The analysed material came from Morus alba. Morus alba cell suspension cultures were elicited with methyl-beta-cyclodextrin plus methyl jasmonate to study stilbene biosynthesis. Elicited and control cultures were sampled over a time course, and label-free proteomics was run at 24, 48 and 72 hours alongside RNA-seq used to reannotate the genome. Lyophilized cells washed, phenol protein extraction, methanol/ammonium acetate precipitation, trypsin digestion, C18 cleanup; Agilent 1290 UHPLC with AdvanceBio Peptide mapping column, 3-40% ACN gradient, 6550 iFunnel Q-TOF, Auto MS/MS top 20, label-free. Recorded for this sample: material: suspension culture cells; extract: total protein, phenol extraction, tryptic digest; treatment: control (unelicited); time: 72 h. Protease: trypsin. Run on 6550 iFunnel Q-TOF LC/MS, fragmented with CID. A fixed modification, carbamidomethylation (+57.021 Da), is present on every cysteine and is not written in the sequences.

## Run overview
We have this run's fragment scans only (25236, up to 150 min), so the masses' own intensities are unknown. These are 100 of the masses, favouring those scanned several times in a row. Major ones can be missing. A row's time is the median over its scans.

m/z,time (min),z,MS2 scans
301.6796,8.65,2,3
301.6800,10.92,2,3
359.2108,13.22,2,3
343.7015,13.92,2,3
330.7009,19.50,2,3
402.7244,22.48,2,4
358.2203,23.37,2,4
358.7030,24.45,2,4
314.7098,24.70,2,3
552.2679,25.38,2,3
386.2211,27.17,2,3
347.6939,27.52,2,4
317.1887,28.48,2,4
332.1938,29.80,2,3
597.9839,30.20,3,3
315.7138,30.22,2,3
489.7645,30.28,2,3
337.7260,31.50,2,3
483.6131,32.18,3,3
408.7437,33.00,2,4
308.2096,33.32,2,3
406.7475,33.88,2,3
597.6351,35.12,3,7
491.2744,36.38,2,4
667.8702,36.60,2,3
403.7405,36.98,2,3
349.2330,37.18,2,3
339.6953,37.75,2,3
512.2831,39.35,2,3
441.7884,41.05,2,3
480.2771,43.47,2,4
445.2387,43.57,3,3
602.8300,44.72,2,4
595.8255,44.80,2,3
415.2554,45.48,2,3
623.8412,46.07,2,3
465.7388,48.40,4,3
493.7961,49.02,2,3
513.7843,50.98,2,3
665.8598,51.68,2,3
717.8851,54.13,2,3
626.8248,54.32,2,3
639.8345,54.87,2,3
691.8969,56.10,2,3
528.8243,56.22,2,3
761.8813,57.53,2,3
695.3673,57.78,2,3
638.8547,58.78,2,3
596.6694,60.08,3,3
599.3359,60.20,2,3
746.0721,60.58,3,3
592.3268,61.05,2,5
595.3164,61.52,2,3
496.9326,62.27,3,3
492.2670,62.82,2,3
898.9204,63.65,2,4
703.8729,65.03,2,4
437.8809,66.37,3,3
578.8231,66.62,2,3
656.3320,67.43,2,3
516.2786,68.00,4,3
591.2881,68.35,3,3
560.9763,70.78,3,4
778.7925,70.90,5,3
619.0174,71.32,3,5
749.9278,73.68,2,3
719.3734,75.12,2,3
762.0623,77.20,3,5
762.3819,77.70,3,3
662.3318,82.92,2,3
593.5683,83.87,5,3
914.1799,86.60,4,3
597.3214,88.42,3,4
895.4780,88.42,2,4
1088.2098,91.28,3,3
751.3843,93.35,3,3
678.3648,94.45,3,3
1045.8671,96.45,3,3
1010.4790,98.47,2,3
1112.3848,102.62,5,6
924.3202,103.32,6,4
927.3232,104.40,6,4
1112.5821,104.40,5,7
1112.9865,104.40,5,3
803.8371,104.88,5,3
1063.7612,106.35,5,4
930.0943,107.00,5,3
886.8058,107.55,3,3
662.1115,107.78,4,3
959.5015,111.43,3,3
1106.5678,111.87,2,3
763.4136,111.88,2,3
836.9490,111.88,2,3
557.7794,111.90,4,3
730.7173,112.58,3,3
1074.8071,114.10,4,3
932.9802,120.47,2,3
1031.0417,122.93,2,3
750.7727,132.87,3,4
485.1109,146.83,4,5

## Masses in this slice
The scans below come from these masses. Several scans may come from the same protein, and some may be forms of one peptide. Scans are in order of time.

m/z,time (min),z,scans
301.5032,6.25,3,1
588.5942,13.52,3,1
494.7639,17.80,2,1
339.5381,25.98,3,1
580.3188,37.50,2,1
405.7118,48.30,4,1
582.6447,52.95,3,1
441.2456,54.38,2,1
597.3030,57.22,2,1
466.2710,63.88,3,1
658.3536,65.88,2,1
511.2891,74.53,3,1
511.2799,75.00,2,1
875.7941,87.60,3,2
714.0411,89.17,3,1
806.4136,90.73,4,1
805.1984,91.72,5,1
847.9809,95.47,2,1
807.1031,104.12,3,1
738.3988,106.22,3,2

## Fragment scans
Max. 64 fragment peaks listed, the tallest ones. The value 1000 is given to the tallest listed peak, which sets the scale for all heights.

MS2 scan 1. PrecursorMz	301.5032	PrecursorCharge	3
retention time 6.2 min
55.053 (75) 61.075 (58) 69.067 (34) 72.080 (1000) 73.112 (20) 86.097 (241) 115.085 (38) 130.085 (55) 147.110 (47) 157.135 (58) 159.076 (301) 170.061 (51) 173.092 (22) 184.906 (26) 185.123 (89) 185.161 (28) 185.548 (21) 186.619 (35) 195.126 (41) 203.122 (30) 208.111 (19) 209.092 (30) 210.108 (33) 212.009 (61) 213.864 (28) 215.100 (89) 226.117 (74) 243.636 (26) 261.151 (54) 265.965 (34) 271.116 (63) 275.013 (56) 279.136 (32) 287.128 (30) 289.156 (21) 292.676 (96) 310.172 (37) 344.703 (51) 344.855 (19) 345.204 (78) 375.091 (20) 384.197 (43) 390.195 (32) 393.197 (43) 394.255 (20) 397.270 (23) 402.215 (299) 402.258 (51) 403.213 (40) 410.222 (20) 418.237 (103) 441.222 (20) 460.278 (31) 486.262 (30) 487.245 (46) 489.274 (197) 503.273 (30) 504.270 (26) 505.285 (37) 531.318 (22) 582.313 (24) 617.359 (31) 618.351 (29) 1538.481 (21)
Call: VDALDKNK [near certain, 99%]
Source protein: Ankyrin repeat domain-containing protein 2 (L484_013768, W9QLS3, Morus notabilis)
Assignments:
72.08 imm. V
86.10 imm. L/I
130.09 y(1)-NH3
147.11 y(1)
195.13 y(3)++
215.10 b(2)
243.64 y(4)-H2O++
261.15 y(2)
344.70 y(6)++
402.22 y(7)++
486.26 y(4)-H2O
487.25 y(4)-NH3
504.27 y(4)
617.36 y(5)

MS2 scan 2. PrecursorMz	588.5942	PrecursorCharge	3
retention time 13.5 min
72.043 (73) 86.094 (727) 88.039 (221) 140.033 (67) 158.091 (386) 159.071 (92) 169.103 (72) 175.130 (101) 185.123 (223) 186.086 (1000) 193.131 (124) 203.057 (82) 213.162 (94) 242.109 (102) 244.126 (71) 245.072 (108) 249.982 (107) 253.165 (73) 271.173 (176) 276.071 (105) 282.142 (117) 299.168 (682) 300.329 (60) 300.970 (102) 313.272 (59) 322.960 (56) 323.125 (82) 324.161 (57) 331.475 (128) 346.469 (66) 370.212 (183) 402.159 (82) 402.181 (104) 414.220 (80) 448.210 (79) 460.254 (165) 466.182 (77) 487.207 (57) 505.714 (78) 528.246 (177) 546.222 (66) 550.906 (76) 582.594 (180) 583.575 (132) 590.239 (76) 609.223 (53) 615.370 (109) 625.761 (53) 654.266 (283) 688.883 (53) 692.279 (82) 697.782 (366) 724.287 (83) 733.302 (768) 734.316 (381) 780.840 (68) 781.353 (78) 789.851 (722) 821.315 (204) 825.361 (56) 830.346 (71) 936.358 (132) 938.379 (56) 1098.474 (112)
Call: NALASGADKDEEDSEGR [near certain, 99%]
Source protein: Ankyrin repeat domain-containing protein 2 (L484_013768, W9QLS3, Morus notabilis)
Assignments:
86.09 imm. L/I
88.04 imm. D
158.09 a(2)
186.09 b(2)
244.13 int DK
271.17 a(3)
282.14 b(3)-NH3
299.17 b(3)
370.21 b(4)
402.16 y(7)-H2O++
448.21 y(4)
546.22 y(5)-NH3
582.59 p-H2O+++
590.24 y(10)++
625.76 y(11)++
654.27 y(12)++
692.28 y(6)
697.78 y(13)++
724.29 y(14)-H2O++
733.30 y(14)++
780.84 y(15)-H2O++
789.85 y(15)++
821.32 y(7)
825.36 y(16)++
936.36 y(8)

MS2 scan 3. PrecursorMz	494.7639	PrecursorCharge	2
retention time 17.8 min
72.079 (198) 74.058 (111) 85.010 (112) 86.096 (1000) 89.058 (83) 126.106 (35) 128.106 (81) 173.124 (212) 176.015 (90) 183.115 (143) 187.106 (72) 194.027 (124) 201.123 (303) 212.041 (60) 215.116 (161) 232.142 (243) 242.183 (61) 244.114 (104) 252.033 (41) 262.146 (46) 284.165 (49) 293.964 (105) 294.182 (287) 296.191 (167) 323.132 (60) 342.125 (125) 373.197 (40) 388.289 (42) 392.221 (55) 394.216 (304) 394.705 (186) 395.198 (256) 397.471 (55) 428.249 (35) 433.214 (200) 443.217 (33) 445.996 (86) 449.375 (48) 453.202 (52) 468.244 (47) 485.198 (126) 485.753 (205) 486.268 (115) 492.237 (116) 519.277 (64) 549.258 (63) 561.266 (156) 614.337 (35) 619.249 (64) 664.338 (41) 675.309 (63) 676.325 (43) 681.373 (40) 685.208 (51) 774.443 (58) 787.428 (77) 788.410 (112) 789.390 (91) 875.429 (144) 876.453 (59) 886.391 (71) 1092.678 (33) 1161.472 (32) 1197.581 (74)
Call: LSLNQNGSR [near certain, 99%]
Source protein: 65-kDa microtubule-associated protein 1 (L484_012448, W9R8X5, Morus notabilis)
Assignments:
86.10 imm. L/I
183.12 b(2)-H2O
201.12 b(2)
262.15 y(2)
296.19 b(3)-H2O
394.71 y(7)++
428.25 b(4)
433.21 y(4)
485.75 p-H2O++
561.27 y(5)
675.31 y(6)
788.41 y(7)
875.43 y(8)

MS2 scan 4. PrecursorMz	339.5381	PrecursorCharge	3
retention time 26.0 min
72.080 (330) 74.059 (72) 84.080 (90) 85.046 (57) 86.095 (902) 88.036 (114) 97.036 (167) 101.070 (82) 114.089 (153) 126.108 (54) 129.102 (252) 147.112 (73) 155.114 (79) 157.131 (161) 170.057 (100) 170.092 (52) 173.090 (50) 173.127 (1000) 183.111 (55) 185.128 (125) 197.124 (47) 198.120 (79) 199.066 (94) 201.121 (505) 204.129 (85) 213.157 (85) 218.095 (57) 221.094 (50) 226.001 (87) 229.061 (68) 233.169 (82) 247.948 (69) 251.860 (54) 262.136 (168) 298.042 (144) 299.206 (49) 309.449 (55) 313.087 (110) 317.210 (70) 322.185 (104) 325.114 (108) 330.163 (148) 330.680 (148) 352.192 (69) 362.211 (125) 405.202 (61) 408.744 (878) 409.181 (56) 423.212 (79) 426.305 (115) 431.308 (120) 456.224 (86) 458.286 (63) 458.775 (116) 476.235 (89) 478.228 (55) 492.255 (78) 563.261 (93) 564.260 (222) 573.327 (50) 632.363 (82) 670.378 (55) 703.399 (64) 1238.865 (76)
Call: TVLALKEDK [near certain, 98%]
Source protein: 65-kDa microtubule-associated protein 1 (L484_012448, W9R8X5, Morus notabilis)
Assignments:
72.08 imm. V
74.06 y(1)++
84.08 imm. K-NH3
86.10 imm. L/I
129.10 y(1)-H2O
147.11 y(1)
157.13 int LA-CO
173.13 a(2)
183.11 b(2)-H2O
185.13 int LA
201.12 b(2)
213.16 int VL
262.14 y(2)
408.74 y(7)++
426.31 int LALK
458.29 y(8)++
632.36 y(5)
703.40 y(6)

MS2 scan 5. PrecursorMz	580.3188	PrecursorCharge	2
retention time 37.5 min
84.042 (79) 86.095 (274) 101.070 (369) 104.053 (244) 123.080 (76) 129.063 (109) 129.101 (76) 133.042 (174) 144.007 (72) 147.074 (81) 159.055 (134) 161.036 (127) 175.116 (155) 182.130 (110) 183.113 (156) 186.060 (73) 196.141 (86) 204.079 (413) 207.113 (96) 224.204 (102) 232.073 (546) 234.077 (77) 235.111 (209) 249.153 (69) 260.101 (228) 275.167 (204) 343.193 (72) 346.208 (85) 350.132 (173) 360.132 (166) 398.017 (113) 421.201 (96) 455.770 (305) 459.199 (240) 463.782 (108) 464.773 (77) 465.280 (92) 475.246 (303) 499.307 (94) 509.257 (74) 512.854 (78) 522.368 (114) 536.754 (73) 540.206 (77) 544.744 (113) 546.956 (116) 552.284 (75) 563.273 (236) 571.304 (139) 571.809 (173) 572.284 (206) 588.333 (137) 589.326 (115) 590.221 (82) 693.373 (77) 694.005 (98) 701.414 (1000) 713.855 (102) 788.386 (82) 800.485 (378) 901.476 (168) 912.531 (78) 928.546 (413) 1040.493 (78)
Call: CAQVLLEAGAK [very likely, 90%]
Source protein: Ankyrin repeat domain-containing protein 2 (L484_013768, W9QLS3, Morus notabilis)
Assignments:
84.04 imm. E-H2O
86.10 imm. L/I
101.07 imm. Q
129.10 y(1)-H2O
133.04 a(1)
204.08 a(2)
232.07 b(2)
275.17 y(3)
346.21 y(4)
360.13 b(3)
455.77 y(9)-H2O++
459.20 b(4)
464.77 y(9)++
475.25 y(5)
571.30 p-H2O++
571.81 p-H2O++ M+1
572.28 b(5)
588.33 y(6)
701.41 y(7)
800.49 y(8)
928.55 y(9)

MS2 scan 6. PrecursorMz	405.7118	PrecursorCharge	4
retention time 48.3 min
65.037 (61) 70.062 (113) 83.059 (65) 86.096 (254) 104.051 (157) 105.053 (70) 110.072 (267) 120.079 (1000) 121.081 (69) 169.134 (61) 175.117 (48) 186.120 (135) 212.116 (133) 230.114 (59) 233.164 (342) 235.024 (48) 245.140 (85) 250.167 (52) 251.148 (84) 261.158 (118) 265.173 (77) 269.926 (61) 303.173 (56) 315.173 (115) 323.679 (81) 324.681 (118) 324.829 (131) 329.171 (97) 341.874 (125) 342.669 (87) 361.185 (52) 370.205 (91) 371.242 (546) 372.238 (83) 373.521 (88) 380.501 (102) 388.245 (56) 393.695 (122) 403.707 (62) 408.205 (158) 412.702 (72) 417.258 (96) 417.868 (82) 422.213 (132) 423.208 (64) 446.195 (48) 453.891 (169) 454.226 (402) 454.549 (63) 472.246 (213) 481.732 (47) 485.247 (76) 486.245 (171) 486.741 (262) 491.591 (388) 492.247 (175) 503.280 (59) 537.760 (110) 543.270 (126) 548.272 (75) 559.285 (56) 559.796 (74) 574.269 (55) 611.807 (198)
Call: FLHHLEGHFMPVR [near certain, 99%]
Source protein: WD repeat-containing protein 61 (L484_027335, W9QJV4, Morus notabilis)
Assignments:
70.06 imm. P
86.10 imm. L/I
104.05 imm. M
110.07 imm. H
120.08 imm. F
121.08 imm. F M+1
175.12 y(1)
186.12 y(3)++
233.16 a(2)
251.15 int LH
261.16 b(2)
324.68 b(5)++
324.83 y(8)+++
371.24 y(3)
373.52 b(9)+++
408.21 y(10)+++
422.21 y(7)++
453.89 y(11)+++
485.25 y(4)-NH3
486.25 b(8)++
486.74 y(8)++
491.59 y(12)+++
543.27 y(9)++
611.81 y(10)++

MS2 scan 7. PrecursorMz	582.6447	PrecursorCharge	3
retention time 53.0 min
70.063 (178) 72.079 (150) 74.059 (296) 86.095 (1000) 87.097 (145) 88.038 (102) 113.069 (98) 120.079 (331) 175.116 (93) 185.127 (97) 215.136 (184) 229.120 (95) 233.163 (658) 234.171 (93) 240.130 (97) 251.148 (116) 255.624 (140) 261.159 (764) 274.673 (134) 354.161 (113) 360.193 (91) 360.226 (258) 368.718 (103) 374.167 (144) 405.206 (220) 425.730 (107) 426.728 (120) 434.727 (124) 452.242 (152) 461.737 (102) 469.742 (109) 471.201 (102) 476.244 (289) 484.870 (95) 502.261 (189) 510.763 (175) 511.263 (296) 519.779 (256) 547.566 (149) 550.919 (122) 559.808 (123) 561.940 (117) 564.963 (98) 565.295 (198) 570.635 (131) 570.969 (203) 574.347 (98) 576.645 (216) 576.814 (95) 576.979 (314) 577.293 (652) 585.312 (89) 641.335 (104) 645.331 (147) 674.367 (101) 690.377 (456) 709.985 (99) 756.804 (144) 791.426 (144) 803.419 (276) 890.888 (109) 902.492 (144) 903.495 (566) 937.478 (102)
Call: QYVHLLNSTLTATER [near certain, 99%]
Source protein: serine--tRNA ligase (L484_001167, W9RWJ2, Morus notabilis)
Assignments:
72.08 imm. V
74.06 imm. T
86.10 imm. L/I
175.12 y(1)
255.62 b(4)-H2O++
374.17 b(3)-NH3
405.21 y(3)
425.73 b(7)-H2O++
434.73 b(7)++
469.74 b(8)-NH3++
476.24 y(4)
519.78 b(9)-H2O++
576.65 p-H2O+++
576.81 b(10)-NH3++
576.98 p-NH3+++
577.29 y(5)
585.31 b(10)++
641.34 b(5)
690.38 y(6)
791.43 y(7)
937.48 b(8)-H2O

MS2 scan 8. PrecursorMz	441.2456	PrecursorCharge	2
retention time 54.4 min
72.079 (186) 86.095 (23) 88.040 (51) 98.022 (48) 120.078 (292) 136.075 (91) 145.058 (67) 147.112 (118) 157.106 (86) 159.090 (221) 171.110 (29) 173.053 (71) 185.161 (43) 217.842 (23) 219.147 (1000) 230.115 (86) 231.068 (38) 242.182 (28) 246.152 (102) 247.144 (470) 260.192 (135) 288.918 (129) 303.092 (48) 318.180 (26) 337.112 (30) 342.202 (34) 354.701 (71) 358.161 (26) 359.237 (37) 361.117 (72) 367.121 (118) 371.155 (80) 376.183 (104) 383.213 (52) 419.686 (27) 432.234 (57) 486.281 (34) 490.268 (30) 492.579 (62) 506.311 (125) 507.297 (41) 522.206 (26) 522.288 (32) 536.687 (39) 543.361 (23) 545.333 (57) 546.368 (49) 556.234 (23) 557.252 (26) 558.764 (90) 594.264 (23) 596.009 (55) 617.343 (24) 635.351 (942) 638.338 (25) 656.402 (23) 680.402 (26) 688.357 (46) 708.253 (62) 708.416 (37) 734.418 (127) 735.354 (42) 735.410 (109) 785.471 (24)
Call: FVEFLAR [very likely, 95%]
Source protein: Importin subunit alpha (L484_005600, W9R2W6, Morus notabilis)
Assignments:
72.08 imm. V
86.10 imm. L/I
120.08 imm. F
219.15 a(2)
246.15 y(2)
247.14 b(2)
318.18 y(5)++
359.24 y(3)
376.18 b(3)
432.23 p-H2O++
506.31 y(4)
617.34 y(5)-H2O
635.35 y(5)
734.42 y(6)

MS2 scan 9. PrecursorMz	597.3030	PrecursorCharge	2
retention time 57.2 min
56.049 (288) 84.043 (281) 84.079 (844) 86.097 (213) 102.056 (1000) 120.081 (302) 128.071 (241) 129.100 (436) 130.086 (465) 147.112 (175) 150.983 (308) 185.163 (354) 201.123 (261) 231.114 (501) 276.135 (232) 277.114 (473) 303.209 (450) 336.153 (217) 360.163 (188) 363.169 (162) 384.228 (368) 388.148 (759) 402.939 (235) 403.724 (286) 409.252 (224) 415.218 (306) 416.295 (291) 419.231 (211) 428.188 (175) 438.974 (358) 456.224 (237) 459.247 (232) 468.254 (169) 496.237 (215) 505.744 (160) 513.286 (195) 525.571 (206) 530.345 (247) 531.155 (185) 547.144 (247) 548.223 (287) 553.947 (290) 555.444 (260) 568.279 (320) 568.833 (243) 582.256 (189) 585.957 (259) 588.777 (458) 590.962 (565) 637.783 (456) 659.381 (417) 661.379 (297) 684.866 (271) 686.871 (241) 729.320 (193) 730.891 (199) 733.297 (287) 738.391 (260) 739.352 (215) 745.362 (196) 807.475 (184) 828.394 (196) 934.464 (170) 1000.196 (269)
Call: [Gln->pyro-Glu]-QFEFENLRK [near certain, 99%]
Source protein: serine--tRNA ligase (L484_001167, W9RWJ2, Morus notabilis)
Assignments:
84.04 a(1)
84.08 imm. K-NH3
86.10 imm. L/I
102.06 imm. E
120.08 imm. F
129.10 y(1)-H2O
130.09 y(1)-NH3
147.11 y(1)
231.11 a(2)
303.21 y(2)
388.15 b(3)
403.72 y(6)++
416.30 y(3)
459.25 y(7)-H2O++
468.25 y(7)++
530.35 y(4)
588.78 p-NH3++
659.38 y(5)

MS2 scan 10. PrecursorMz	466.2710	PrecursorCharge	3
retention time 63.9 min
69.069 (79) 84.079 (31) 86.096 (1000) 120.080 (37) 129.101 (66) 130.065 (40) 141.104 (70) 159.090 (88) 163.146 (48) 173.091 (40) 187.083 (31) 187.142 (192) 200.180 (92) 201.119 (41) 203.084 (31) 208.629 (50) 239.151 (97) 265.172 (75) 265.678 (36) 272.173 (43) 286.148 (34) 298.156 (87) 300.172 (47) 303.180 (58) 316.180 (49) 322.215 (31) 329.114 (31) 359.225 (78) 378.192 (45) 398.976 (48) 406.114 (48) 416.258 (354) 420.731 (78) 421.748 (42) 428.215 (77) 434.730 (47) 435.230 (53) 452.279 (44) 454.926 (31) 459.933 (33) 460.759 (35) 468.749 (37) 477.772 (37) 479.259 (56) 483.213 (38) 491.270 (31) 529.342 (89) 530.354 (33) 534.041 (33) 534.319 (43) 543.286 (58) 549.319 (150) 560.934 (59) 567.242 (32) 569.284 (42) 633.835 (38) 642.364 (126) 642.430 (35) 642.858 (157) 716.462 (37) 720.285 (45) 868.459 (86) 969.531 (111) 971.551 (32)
Call: IWKPDDLILQR [near certain, 99%]
Source protein: WD repeat-containing protein 61 (L484_027335, W9QJV4, Morus notabilis)
Assignments:
86.10 imm. L/I
159.09 imm. W
265.17 y(4)++
272.17 a(2)
286.15 y(2)-NH3
300.17 b(2)
303.18 y(2)
378.19 b(6)++
416.26 y(3)
434.73 b(7)++
491.27 b(8)++
529.34 y(4)
549.32 y(9)++
633.84 y(10)-NH3++
642.36 y(10)++
642.43 y(5)
868.46 b(7)
969.53 y(8)

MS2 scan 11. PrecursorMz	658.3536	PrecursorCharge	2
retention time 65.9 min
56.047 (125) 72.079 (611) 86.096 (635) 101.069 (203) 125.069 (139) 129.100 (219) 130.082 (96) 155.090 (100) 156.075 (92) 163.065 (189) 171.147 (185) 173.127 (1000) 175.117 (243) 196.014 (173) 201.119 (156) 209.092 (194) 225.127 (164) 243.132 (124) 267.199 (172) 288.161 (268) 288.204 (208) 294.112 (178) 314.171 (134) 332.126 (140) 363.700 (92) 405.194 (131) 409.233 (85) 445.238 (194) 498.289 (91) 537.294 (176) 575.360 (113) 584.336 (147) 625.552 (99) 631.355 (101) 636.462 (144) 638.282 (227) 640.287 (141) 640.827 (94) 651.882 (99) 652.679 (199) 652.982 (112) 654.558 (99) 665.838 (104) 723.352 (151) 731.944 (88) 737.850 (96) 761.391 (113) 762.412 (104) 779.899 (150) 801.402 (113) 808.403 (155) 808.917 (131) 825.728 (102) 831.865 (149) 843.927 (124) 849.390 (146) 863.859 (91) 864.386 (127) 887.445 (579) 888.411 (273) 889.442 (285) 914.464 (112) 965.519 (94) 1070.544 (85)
Call: ELAIQNMEVLR [near certain, 98%]
Source protein: RNA helicase (L484_022621, W9RX56, Morus notabilis)
Assignments:
72.08 imm. V
86.10 imm. L/I
101.07 imm. Q
175.12 y(1)
225.13 b(2)-H2O
243.13 b(2)
288.20 y(2)
314.17 b(3)
445.24 y(7)++
537.29 y(9)++
761.39 y(6)
889.44 y(7)

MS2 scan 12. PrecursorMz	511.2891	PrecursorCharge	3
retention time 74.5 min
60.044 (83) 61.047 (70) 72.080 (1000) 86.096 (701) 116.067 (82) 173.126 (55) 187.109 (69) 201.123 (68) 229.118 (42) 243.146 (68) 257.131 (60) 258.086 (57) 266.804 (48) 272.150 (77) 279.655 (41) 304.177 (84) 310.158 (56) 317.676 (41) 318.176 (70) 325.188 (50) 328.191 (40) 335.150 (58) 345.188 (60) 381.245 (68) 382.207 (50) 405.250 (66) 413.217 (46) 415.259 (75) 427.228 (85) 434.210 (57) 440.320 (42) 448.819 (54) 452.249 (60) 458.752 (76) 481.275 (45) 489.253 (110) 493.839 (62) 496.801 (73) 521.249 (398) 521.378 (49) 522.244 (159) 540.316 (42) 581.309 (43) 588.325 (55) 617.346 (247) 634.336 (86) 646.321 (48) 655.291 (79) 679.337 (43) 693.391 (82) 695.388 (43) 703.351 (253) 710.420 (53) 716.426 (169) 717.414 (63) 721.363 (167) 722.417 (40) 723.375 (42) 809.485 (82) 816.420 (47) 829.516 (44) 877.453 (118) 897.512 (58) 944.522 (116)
Call: RFANVDIVDEIIK [near certain, 98%]
Source protein: serine--tRNA ligase (L484_001167, W9RWJ2, Morus notabilis)
Assignments:
72.08 imm. V
86.10 imm. L/I
201.12 int DI-CO
229.12 int DI
304.18 b(2)
415.26 y(7)++
489.25 b(4)
588.33 b(5)
617.35 y(5)
703.35 b(6)
716.43 y(6)
816.42 b(7)
829.52 y(7)
944.52 y(8)
Likely co-fragmented peptide: LGANAILGVSLSVCR (3+), giving y(2) 335.15, b(5) 427.23, y(4) 521.25, b(6) 540.32, y(5) 634.34, b(8) 710.42, y(6) 721.36, b(9) 809.49, y(8) 877.45

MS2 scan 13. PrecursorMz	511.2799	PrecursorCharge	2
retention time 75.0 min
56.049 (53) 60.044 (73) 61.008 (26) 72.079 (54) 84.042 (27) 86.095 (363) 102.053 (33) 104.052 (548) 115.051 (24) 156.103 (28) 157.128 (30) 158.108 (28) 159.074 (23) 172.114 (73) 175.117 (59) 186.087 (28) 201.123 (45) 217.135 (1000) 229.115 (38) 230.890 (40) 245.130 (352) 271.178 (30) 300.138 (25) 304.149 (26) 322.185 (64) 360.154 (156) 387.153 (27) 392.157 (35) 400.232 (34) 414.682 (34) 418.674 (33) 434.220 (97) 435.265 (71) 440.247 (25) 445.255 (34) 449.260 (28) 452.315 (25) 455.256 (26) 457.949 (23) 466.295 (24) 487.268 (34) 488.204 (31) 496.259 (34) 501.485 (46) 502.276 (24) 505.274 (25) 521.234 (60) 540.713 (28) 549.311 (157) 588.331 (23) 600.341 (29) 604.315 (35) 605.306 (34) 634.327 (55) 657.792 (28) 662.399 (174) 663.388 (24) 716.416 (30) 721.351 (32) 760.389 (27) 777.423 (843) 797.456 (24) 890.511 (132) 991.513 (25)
Call: MLDINLFR [near certain, 99%]
Source protein: serine--tRNA ligase (L484_001167, W9RWJ2, Morus notabilis)
Assignments:
86.10 imm. L/I
104.05 imm. M
175.12 y(1)
201.12 int LD-CO
217.14 a(2)
229.12 int LD
245.13 b(2)
322.19 y(2)
360.15 b(3)
435.27 y(3)
502.28 p-H2O++
549.31 y(4)
662.40 y(5)
760.39 y(6)-NH3
777.42 y(6)
890.51 y(7)

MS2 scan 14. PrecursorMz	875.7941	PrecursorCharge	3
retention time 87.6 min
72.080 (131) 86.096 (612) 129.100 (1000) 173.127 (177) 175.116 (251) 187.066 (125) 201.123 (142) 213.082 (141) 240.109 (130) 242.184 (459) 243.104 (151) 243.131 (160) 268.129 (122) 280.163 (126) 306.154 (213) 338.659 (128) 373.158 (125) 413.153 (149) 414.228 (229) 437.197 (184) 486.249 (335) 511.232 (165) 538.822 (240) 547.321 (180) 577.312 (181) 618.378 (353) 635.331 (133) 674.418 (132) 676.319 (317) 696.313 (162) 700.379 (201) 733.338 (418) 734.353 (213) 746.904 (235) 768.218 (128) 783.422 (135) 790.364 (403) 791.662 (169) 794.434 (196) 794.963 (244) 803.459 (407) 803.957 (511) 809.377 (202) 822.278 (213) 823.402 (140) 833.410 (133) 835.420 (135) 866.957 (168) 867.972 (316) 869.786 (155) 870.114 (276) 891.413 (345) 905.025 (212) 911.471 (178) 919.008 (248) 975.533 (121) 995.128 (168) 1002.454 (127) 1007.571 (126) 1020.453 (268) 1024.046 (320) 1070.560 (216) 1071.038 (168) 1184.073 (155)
Call: IKEDPSLKPILEEIETGGPAAMMR [near certain, 99%]
Source protein: Ankyrin repeat domain-containing protein 2 (L484_013768, W9QLS3, Morus notabilis)
Assignments:
86.10 imm. L/I
173.13 int SL-CO
175.12 y(1)
201.12 int SL
242.18 b(2)
243.13 int LE
306.15 y(2)
338.66 y(6)++
437.20 y(3)
486.25 b(4)
676.32 y(6)
696.31 y(13)++
733.34 y(7)
746.90 b(13)++
783.42 b(7)
790.36 y(8)
794.43 b(14)-H2O++
803.46 b(14)++
803.96 b(14)++ M+1
867.97 b(15)++
869.79 p-H2O+++
870.11 p-NH3+++
891.41 y(9)
975.53 b(18)++
1002.45 y(10)-H2O
1020.45 y(10)
1024.05 b(19)++
1070.56 y(20)++
1184.07 y(22)-NH3++

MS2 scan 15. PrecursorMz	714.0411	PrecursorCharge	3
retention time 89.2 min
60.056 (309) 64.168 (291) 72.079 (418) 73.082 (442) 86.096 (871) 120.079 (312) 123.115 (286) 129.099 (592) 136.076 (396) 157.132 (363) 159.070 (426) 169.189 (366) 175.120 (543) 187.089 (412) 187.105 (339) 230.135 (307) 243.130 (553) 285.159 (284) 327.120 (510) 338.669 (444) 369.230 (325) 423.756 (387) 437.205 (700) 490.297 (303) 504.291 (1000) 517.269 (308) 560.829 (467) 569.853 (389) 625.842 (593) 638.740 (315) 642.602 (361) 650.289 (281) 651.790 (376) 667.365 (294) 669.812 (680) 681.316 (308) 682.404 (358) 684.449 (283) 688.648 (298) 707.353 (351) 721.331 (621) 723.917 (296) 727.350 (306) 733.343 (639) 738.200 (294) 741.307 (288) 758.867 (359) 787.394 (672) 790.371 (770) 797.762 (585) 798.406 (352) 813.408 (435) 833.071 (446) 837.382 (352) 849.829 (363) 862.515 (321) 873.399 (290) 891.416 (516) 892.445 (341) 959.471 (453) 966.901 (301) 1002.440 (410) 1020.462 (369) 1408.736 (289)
Relative to scan 14, the neutral mass is about 485.26 Da lighter. Recurring here: that scan's y(1), y(3), y(6)++, y(7), y(8), y(9) and y(10). Shifted by that mass, divided by the ion's charge: that scan's b(14)++ to 560.83 (b(10)++ here).
Call: PSLKPILEEIETGGPAAMMR [very likely, 90%]
Source protein: Ankyrin repeat domain-containing protein 2 (L484_013768, W9QLS3, Morus notabilis)
Assignments:
86.10 imm. L/I
175.12 y(1)
338.67 y(6)++
437.21 y(3)
504.29 b(9)++
560.83 b(10)++
667.37 b(12)-NH3++
733.34 y(7)
790.37 y(8)
873.40 y(9)-H2O
891.42 y(9)
1002.44 y(10)-H2O
1020.46 y(10)

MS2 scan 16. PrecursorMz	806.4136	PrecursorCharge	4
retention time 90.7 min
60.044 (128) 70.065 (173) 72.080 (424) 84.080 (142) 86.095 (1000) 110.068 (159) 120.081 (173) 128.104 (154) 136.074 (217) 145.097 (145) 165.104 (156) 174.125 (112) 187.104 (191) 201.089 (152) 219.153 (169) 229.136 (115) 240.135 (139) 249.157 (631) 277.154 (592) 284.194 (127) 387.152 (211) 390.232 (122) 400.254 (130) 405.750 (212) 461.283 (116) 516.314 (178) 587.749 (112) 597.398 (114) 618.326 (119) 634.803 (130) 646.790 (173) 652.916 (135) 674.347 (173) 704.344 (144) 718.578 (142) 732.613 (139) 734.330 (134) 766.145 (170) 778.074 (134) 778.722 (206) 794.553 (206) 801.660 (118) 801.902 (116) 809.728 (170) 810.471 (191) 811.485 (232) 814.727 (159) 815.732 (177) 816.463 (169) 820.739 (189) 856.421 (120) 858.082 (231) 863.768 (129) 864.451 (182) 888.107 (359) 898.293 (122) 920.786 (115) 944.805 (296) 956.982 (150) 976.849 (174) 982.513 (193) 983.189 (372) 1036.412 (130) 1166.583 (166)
Call: no reliable match

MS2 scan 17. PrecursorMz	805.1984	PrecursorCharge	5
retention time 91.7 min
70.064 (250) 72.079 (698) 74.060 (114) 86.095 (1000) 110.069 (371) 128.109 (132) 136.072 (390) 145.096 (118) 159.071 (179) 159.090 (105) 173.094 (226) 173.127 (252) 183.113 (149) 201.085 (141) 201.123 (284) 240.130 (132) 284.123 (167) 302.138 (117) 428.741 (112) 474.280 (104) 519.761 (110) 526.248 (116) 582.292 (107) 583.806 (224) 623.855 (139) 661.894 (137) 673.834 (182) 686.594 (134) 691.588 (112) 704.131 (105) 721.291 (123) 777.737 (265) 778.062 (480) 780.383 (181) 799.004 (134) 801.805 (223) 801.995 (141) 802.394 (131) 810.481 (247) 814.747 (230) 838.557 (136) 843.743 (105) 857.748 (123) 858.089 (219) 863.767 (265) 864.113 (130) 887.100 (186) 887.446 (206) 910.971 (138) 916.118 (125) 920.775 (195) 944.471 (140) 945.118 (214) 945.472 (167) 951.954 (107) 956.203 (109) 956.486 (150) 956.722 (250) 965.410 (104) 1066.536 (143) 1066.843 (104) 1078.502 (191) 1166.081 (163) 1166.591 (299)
Call: VTGEGDDKYLIATAEQPLCAYHLDDWIHPSQLPIR [very likely, 90%]
Source protein: serine--tRNA ligase (L484_001167, W9RWJ2, Morus notabilis)
Assignments:
70.06 imm. P
72.08 imm. V
74.06 imm. T
86.10 imm. L/I
110.07 imm. H
159.09 imm. W
173.13 a(2)
183.11 b(2)-H2O
201.09 int AE
201.12 b(2)
240.13 b(3)-H2O
474.28 y(8)++
623.86 y(10)++
673.83 b(13)-NH3++
777.74 y(19)+++
801.81 p-NH3^5
810.48 y(7)
887.10 y(22)+++
920.78 y(23)+++
944.47 y(24)+++
945.47 y(15)++
965.41 b(9)
1078.50 b(10)
1166.08 y(19)++
1166.59 y(19)++ M+1

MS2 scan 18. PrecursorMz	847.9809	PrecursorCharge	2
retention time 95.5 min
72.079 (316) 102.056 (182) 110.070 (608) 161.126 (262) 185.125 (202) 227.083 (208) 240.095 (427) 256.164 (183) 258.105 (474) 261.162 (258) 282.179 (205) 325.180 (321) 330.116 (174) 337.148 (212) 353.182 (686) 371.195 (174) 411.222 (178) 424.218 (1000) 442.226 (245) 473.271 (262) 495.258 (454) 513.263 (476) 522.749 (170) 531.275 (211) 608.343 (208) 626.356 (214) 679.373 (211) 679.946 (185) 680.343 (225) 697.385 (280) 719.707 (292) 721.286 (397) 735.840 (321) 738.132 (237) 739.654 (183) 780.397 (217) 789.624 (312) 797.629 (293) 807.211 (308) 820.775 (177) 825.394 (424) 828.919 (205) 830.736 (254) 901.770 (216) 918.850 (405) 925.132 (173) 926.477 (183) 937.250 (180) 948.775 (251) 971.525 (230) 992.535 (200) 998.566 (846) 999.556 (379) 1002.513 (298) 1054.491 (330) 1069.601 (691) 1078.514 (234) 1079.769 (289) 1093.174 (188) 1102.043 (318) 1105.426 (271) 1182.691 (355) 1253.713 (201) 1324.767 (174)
Call: EQLAAIAPALE[Methyl]QLWK [long shot, 25%]; else EQLAAIAPALEQLWK[Methyl] [long shot, 10%]
The peaks do not settle the modification site.
Source protein: 65-kDa microtubule-associated protein 1 (L484_012448, W9R8X5, Morus notabilis), if the peptide is right
Assignments (best match):
102.06 a(1)
240.10 b(2)-H2O
256.16 int LAA
258.11 b(2)
282.18 int IAP
353.18 b(3)-H2O
371.20 b(3)
424.22 b(4)-H2O
442.23 b(4)
495.26 b(5)-H2O
513.26 b(5)
608.34 b(6)-H2O
626.36 b(6)
679.37 b(7)-H2O
697.39 b(7)
998.57 y(8)
1069.60 y(9)
1182.69 y(10)
1253.71 y(11)
1324.77 y(12)

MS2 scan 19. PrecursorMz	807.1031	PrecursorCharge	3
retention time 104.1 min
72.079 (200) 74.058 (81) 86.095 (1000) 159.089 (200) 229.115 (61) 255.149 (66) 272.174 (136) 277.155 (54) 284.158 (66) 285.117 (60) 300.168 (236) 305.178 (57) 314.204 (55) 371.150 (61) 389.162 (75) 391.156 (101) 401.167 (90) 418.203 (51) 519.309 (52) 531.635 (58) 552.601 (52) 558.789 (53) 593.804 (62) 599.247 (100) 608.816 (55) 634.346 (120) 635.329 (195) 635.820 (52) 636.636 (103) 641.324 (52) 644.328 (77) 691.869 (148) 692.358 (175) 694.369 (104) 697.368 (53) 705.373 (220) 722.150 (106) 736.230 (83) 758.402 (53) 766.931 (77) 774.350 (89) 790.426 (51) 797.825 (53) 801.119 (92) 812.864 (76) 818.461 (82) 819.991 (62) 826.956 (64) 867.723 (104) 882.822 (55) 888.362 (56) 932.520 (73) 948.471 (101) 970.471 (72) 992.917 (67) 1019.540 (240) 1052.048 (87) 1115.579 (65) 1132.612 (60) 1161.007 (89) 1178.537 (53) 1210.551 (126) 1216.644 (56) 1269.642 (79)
Call: WLLGGTSALSEATISNLADTLSAK [very likely, 90%]
Source protein: Chalcone-flavonone isomerase family protein (CHI3, A0A0M4KLL4, Morus alba)
Assignments:
86.10 imm. L/I
159.09 a(1)
272.17 a(2)
300.17 b(2)
305.18 y(3)
389.16 int SEAT
519.31 y(5)
608.82 y(12)-NH3++
634.35 y(6)
697.37 b(7)-H2O
705.37 y(7)
818.46 y(8)
932.52 y(9)
1019.54 y(10)
1052.05 y(22)-NH3++
1115.58 b(11)
1132.61 y(11)
1216.64 y(12)-NH3
1269.64 b(13)-H2O

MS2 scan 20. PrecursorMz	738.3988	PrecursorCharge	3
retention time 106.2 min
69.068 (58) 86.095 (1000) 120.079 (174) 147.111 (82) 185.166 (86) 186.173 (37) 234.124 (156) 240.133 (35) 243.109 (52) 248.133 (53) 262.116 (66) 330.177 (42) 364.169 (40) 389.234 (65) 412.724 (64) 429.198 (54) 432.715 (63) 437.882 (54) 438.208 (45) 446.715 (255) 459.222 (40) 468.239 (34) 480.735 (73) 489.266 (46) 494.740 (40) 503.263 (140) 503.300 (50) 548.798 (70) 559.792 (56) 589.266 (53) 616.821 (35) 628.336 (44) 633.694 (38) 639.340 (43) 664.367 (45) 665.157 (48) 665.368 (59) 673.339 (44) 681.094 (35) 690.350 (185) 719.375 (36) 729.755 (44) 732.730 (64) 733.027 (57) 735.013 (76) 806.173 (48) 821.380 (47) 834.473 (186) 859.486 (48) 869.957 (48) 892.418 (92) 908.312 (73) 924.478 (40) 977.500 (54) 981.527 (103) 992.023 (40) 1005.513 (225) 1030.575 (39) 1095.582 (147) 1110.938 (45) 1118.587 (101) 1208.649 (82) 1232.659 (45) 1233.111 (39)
Call: GDGVHLNQALINFGLQFLEK [very likely, 90%]
Source protein: serine--tRNA ligase (L484_001167, W9RWJ2, Morus notabilis)
Assignments:
86.10 imm. L/I
120.08 imm. F
147.11 y(1)
234.12 int NF-CO
243.11 int NQ
262.12 int NF
389.23 y(3)
438.21 b(9)-NH3++
446.72 b(9)++
494.74 b(10)-NH3++
503.26 b(10)++
559.79 b(11)++
616.82 b(12)++
664.37 y(5)
690.35 b(13)++
732.73 p-NH3+++
821.38 b(8)
834.47 y(7)
892.42 b(9)
981.53 y(8)
1005.51 b(10)
1095.58 y(9)
1118.59 b(11)
1208.65 y(10)
1232.66 b(12)

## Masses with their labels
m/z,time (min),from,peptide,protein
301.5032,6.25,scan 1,VDALDKNK,Ankyrin repeat domain-containing protein 2 (W9QLS3)
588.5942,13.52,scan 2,NALASGADKDEEDSEGR,Ankyrin repeat domain-containing protein 2 (W9QLS3)
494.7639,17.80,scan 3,LSLNQNGSR,65-kDa microtubule-associated protein 1 (W9R8X5)
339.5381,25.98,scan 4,TVLALKEDK,65-kDa microtubule-associated protein 1 (W9R8X5)
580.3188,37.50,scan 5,CAQVLLEAGAK,Ankyrin repeat domain-containing protein 2 (W9QLS3)
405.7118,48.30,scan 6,FLHHLEGHFMPVR,WD repeat-containing protein 61 (W9QJV4)
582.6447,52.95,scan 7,QYVHLLNSTLTATER,serine--tRNA ligase (W9RWJ2)
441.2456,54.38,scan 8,FVEFLAR,Importin subunit alpha (W9R2W6)
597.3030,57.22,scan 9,[Gln->pyro-Glu]-QFEFENLRK,serine--tRNA ligase (W9RWJ2)
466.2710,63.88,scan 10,IWKPDDLILQR,WD repeat-containing protein 61 (W9QJV4)
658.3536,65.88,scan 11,ELAIQNMEVLR,RNA helicase (W9RX56)
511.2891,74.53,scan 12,RFANVDIVDEIIK,serine--tRNA ligase (W9RWJ2)
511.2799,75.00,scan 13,MLDINLFR,serine--tRNA ligase (W9RWJ2)
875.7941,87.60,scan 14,IKEDPSLKPILEEIETGGPAAMMR,Ankyrin repeat domain-containing protein 2 (W9QLS3)
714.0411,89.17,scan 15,PSLKPILEEIETGGPAAMMR,Ankyrin repeat domain-containing protein 2 (W9QLS3)
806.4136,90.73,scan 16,unassigned,-
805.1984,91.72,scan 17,VTGEGDDKYLIATAEQPLCAYHLDDWIHPSQLPIR,serine--tRNA ligase (W9RWJ2)
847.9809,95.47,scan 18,EQLAAIAPALE[Methyl]QLWK (only a guess),"65-kDa microtubule-associated protein 1 (W9R8X5), if the peptide is right"
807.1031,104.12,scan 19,WLLGGTSALSEATISNLADTLSAK,CHI3
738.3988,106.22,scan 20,GDGVHLNQALINFGLQFLEK,serine--tRNA ligase (W9RWJ2)

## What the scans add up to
- Scans 1, 2, 5, 14 and 15: 5 peptides of Ankyrin repeat domain-containing protein 2 (L484_013768, W9QLS3, Morus notabilis). These scans cover residues 241-264, 324-340 and 354-372 of its 430 residues.
- Scans 3 and 4: 2 peptides of 65-kDa microtubule-associated protein 1 (L484_012448, W9R8X5, Morus notabilis). These scans cover residues 333-341 and 631-639 of its 679 residues. Scan 18 may belong here too.
- Scans 6 and 10: 2 peptides of WD repeat-containing protein 61 (L484_027335, W9QJV4, Morus notabilis). These scans cover residues 44-54 and 192-204 of its 317 residues.
- Scans 7, 9, 12, 13, 17 and 20: 6 peptides of serine--tRNA ligase (L484_001167, W9RWJ2, Morus notabilis). These scans cover residues 1-8, 25-37, 46-54, 171-190, 223-257 and 385-399 of its 447 residues.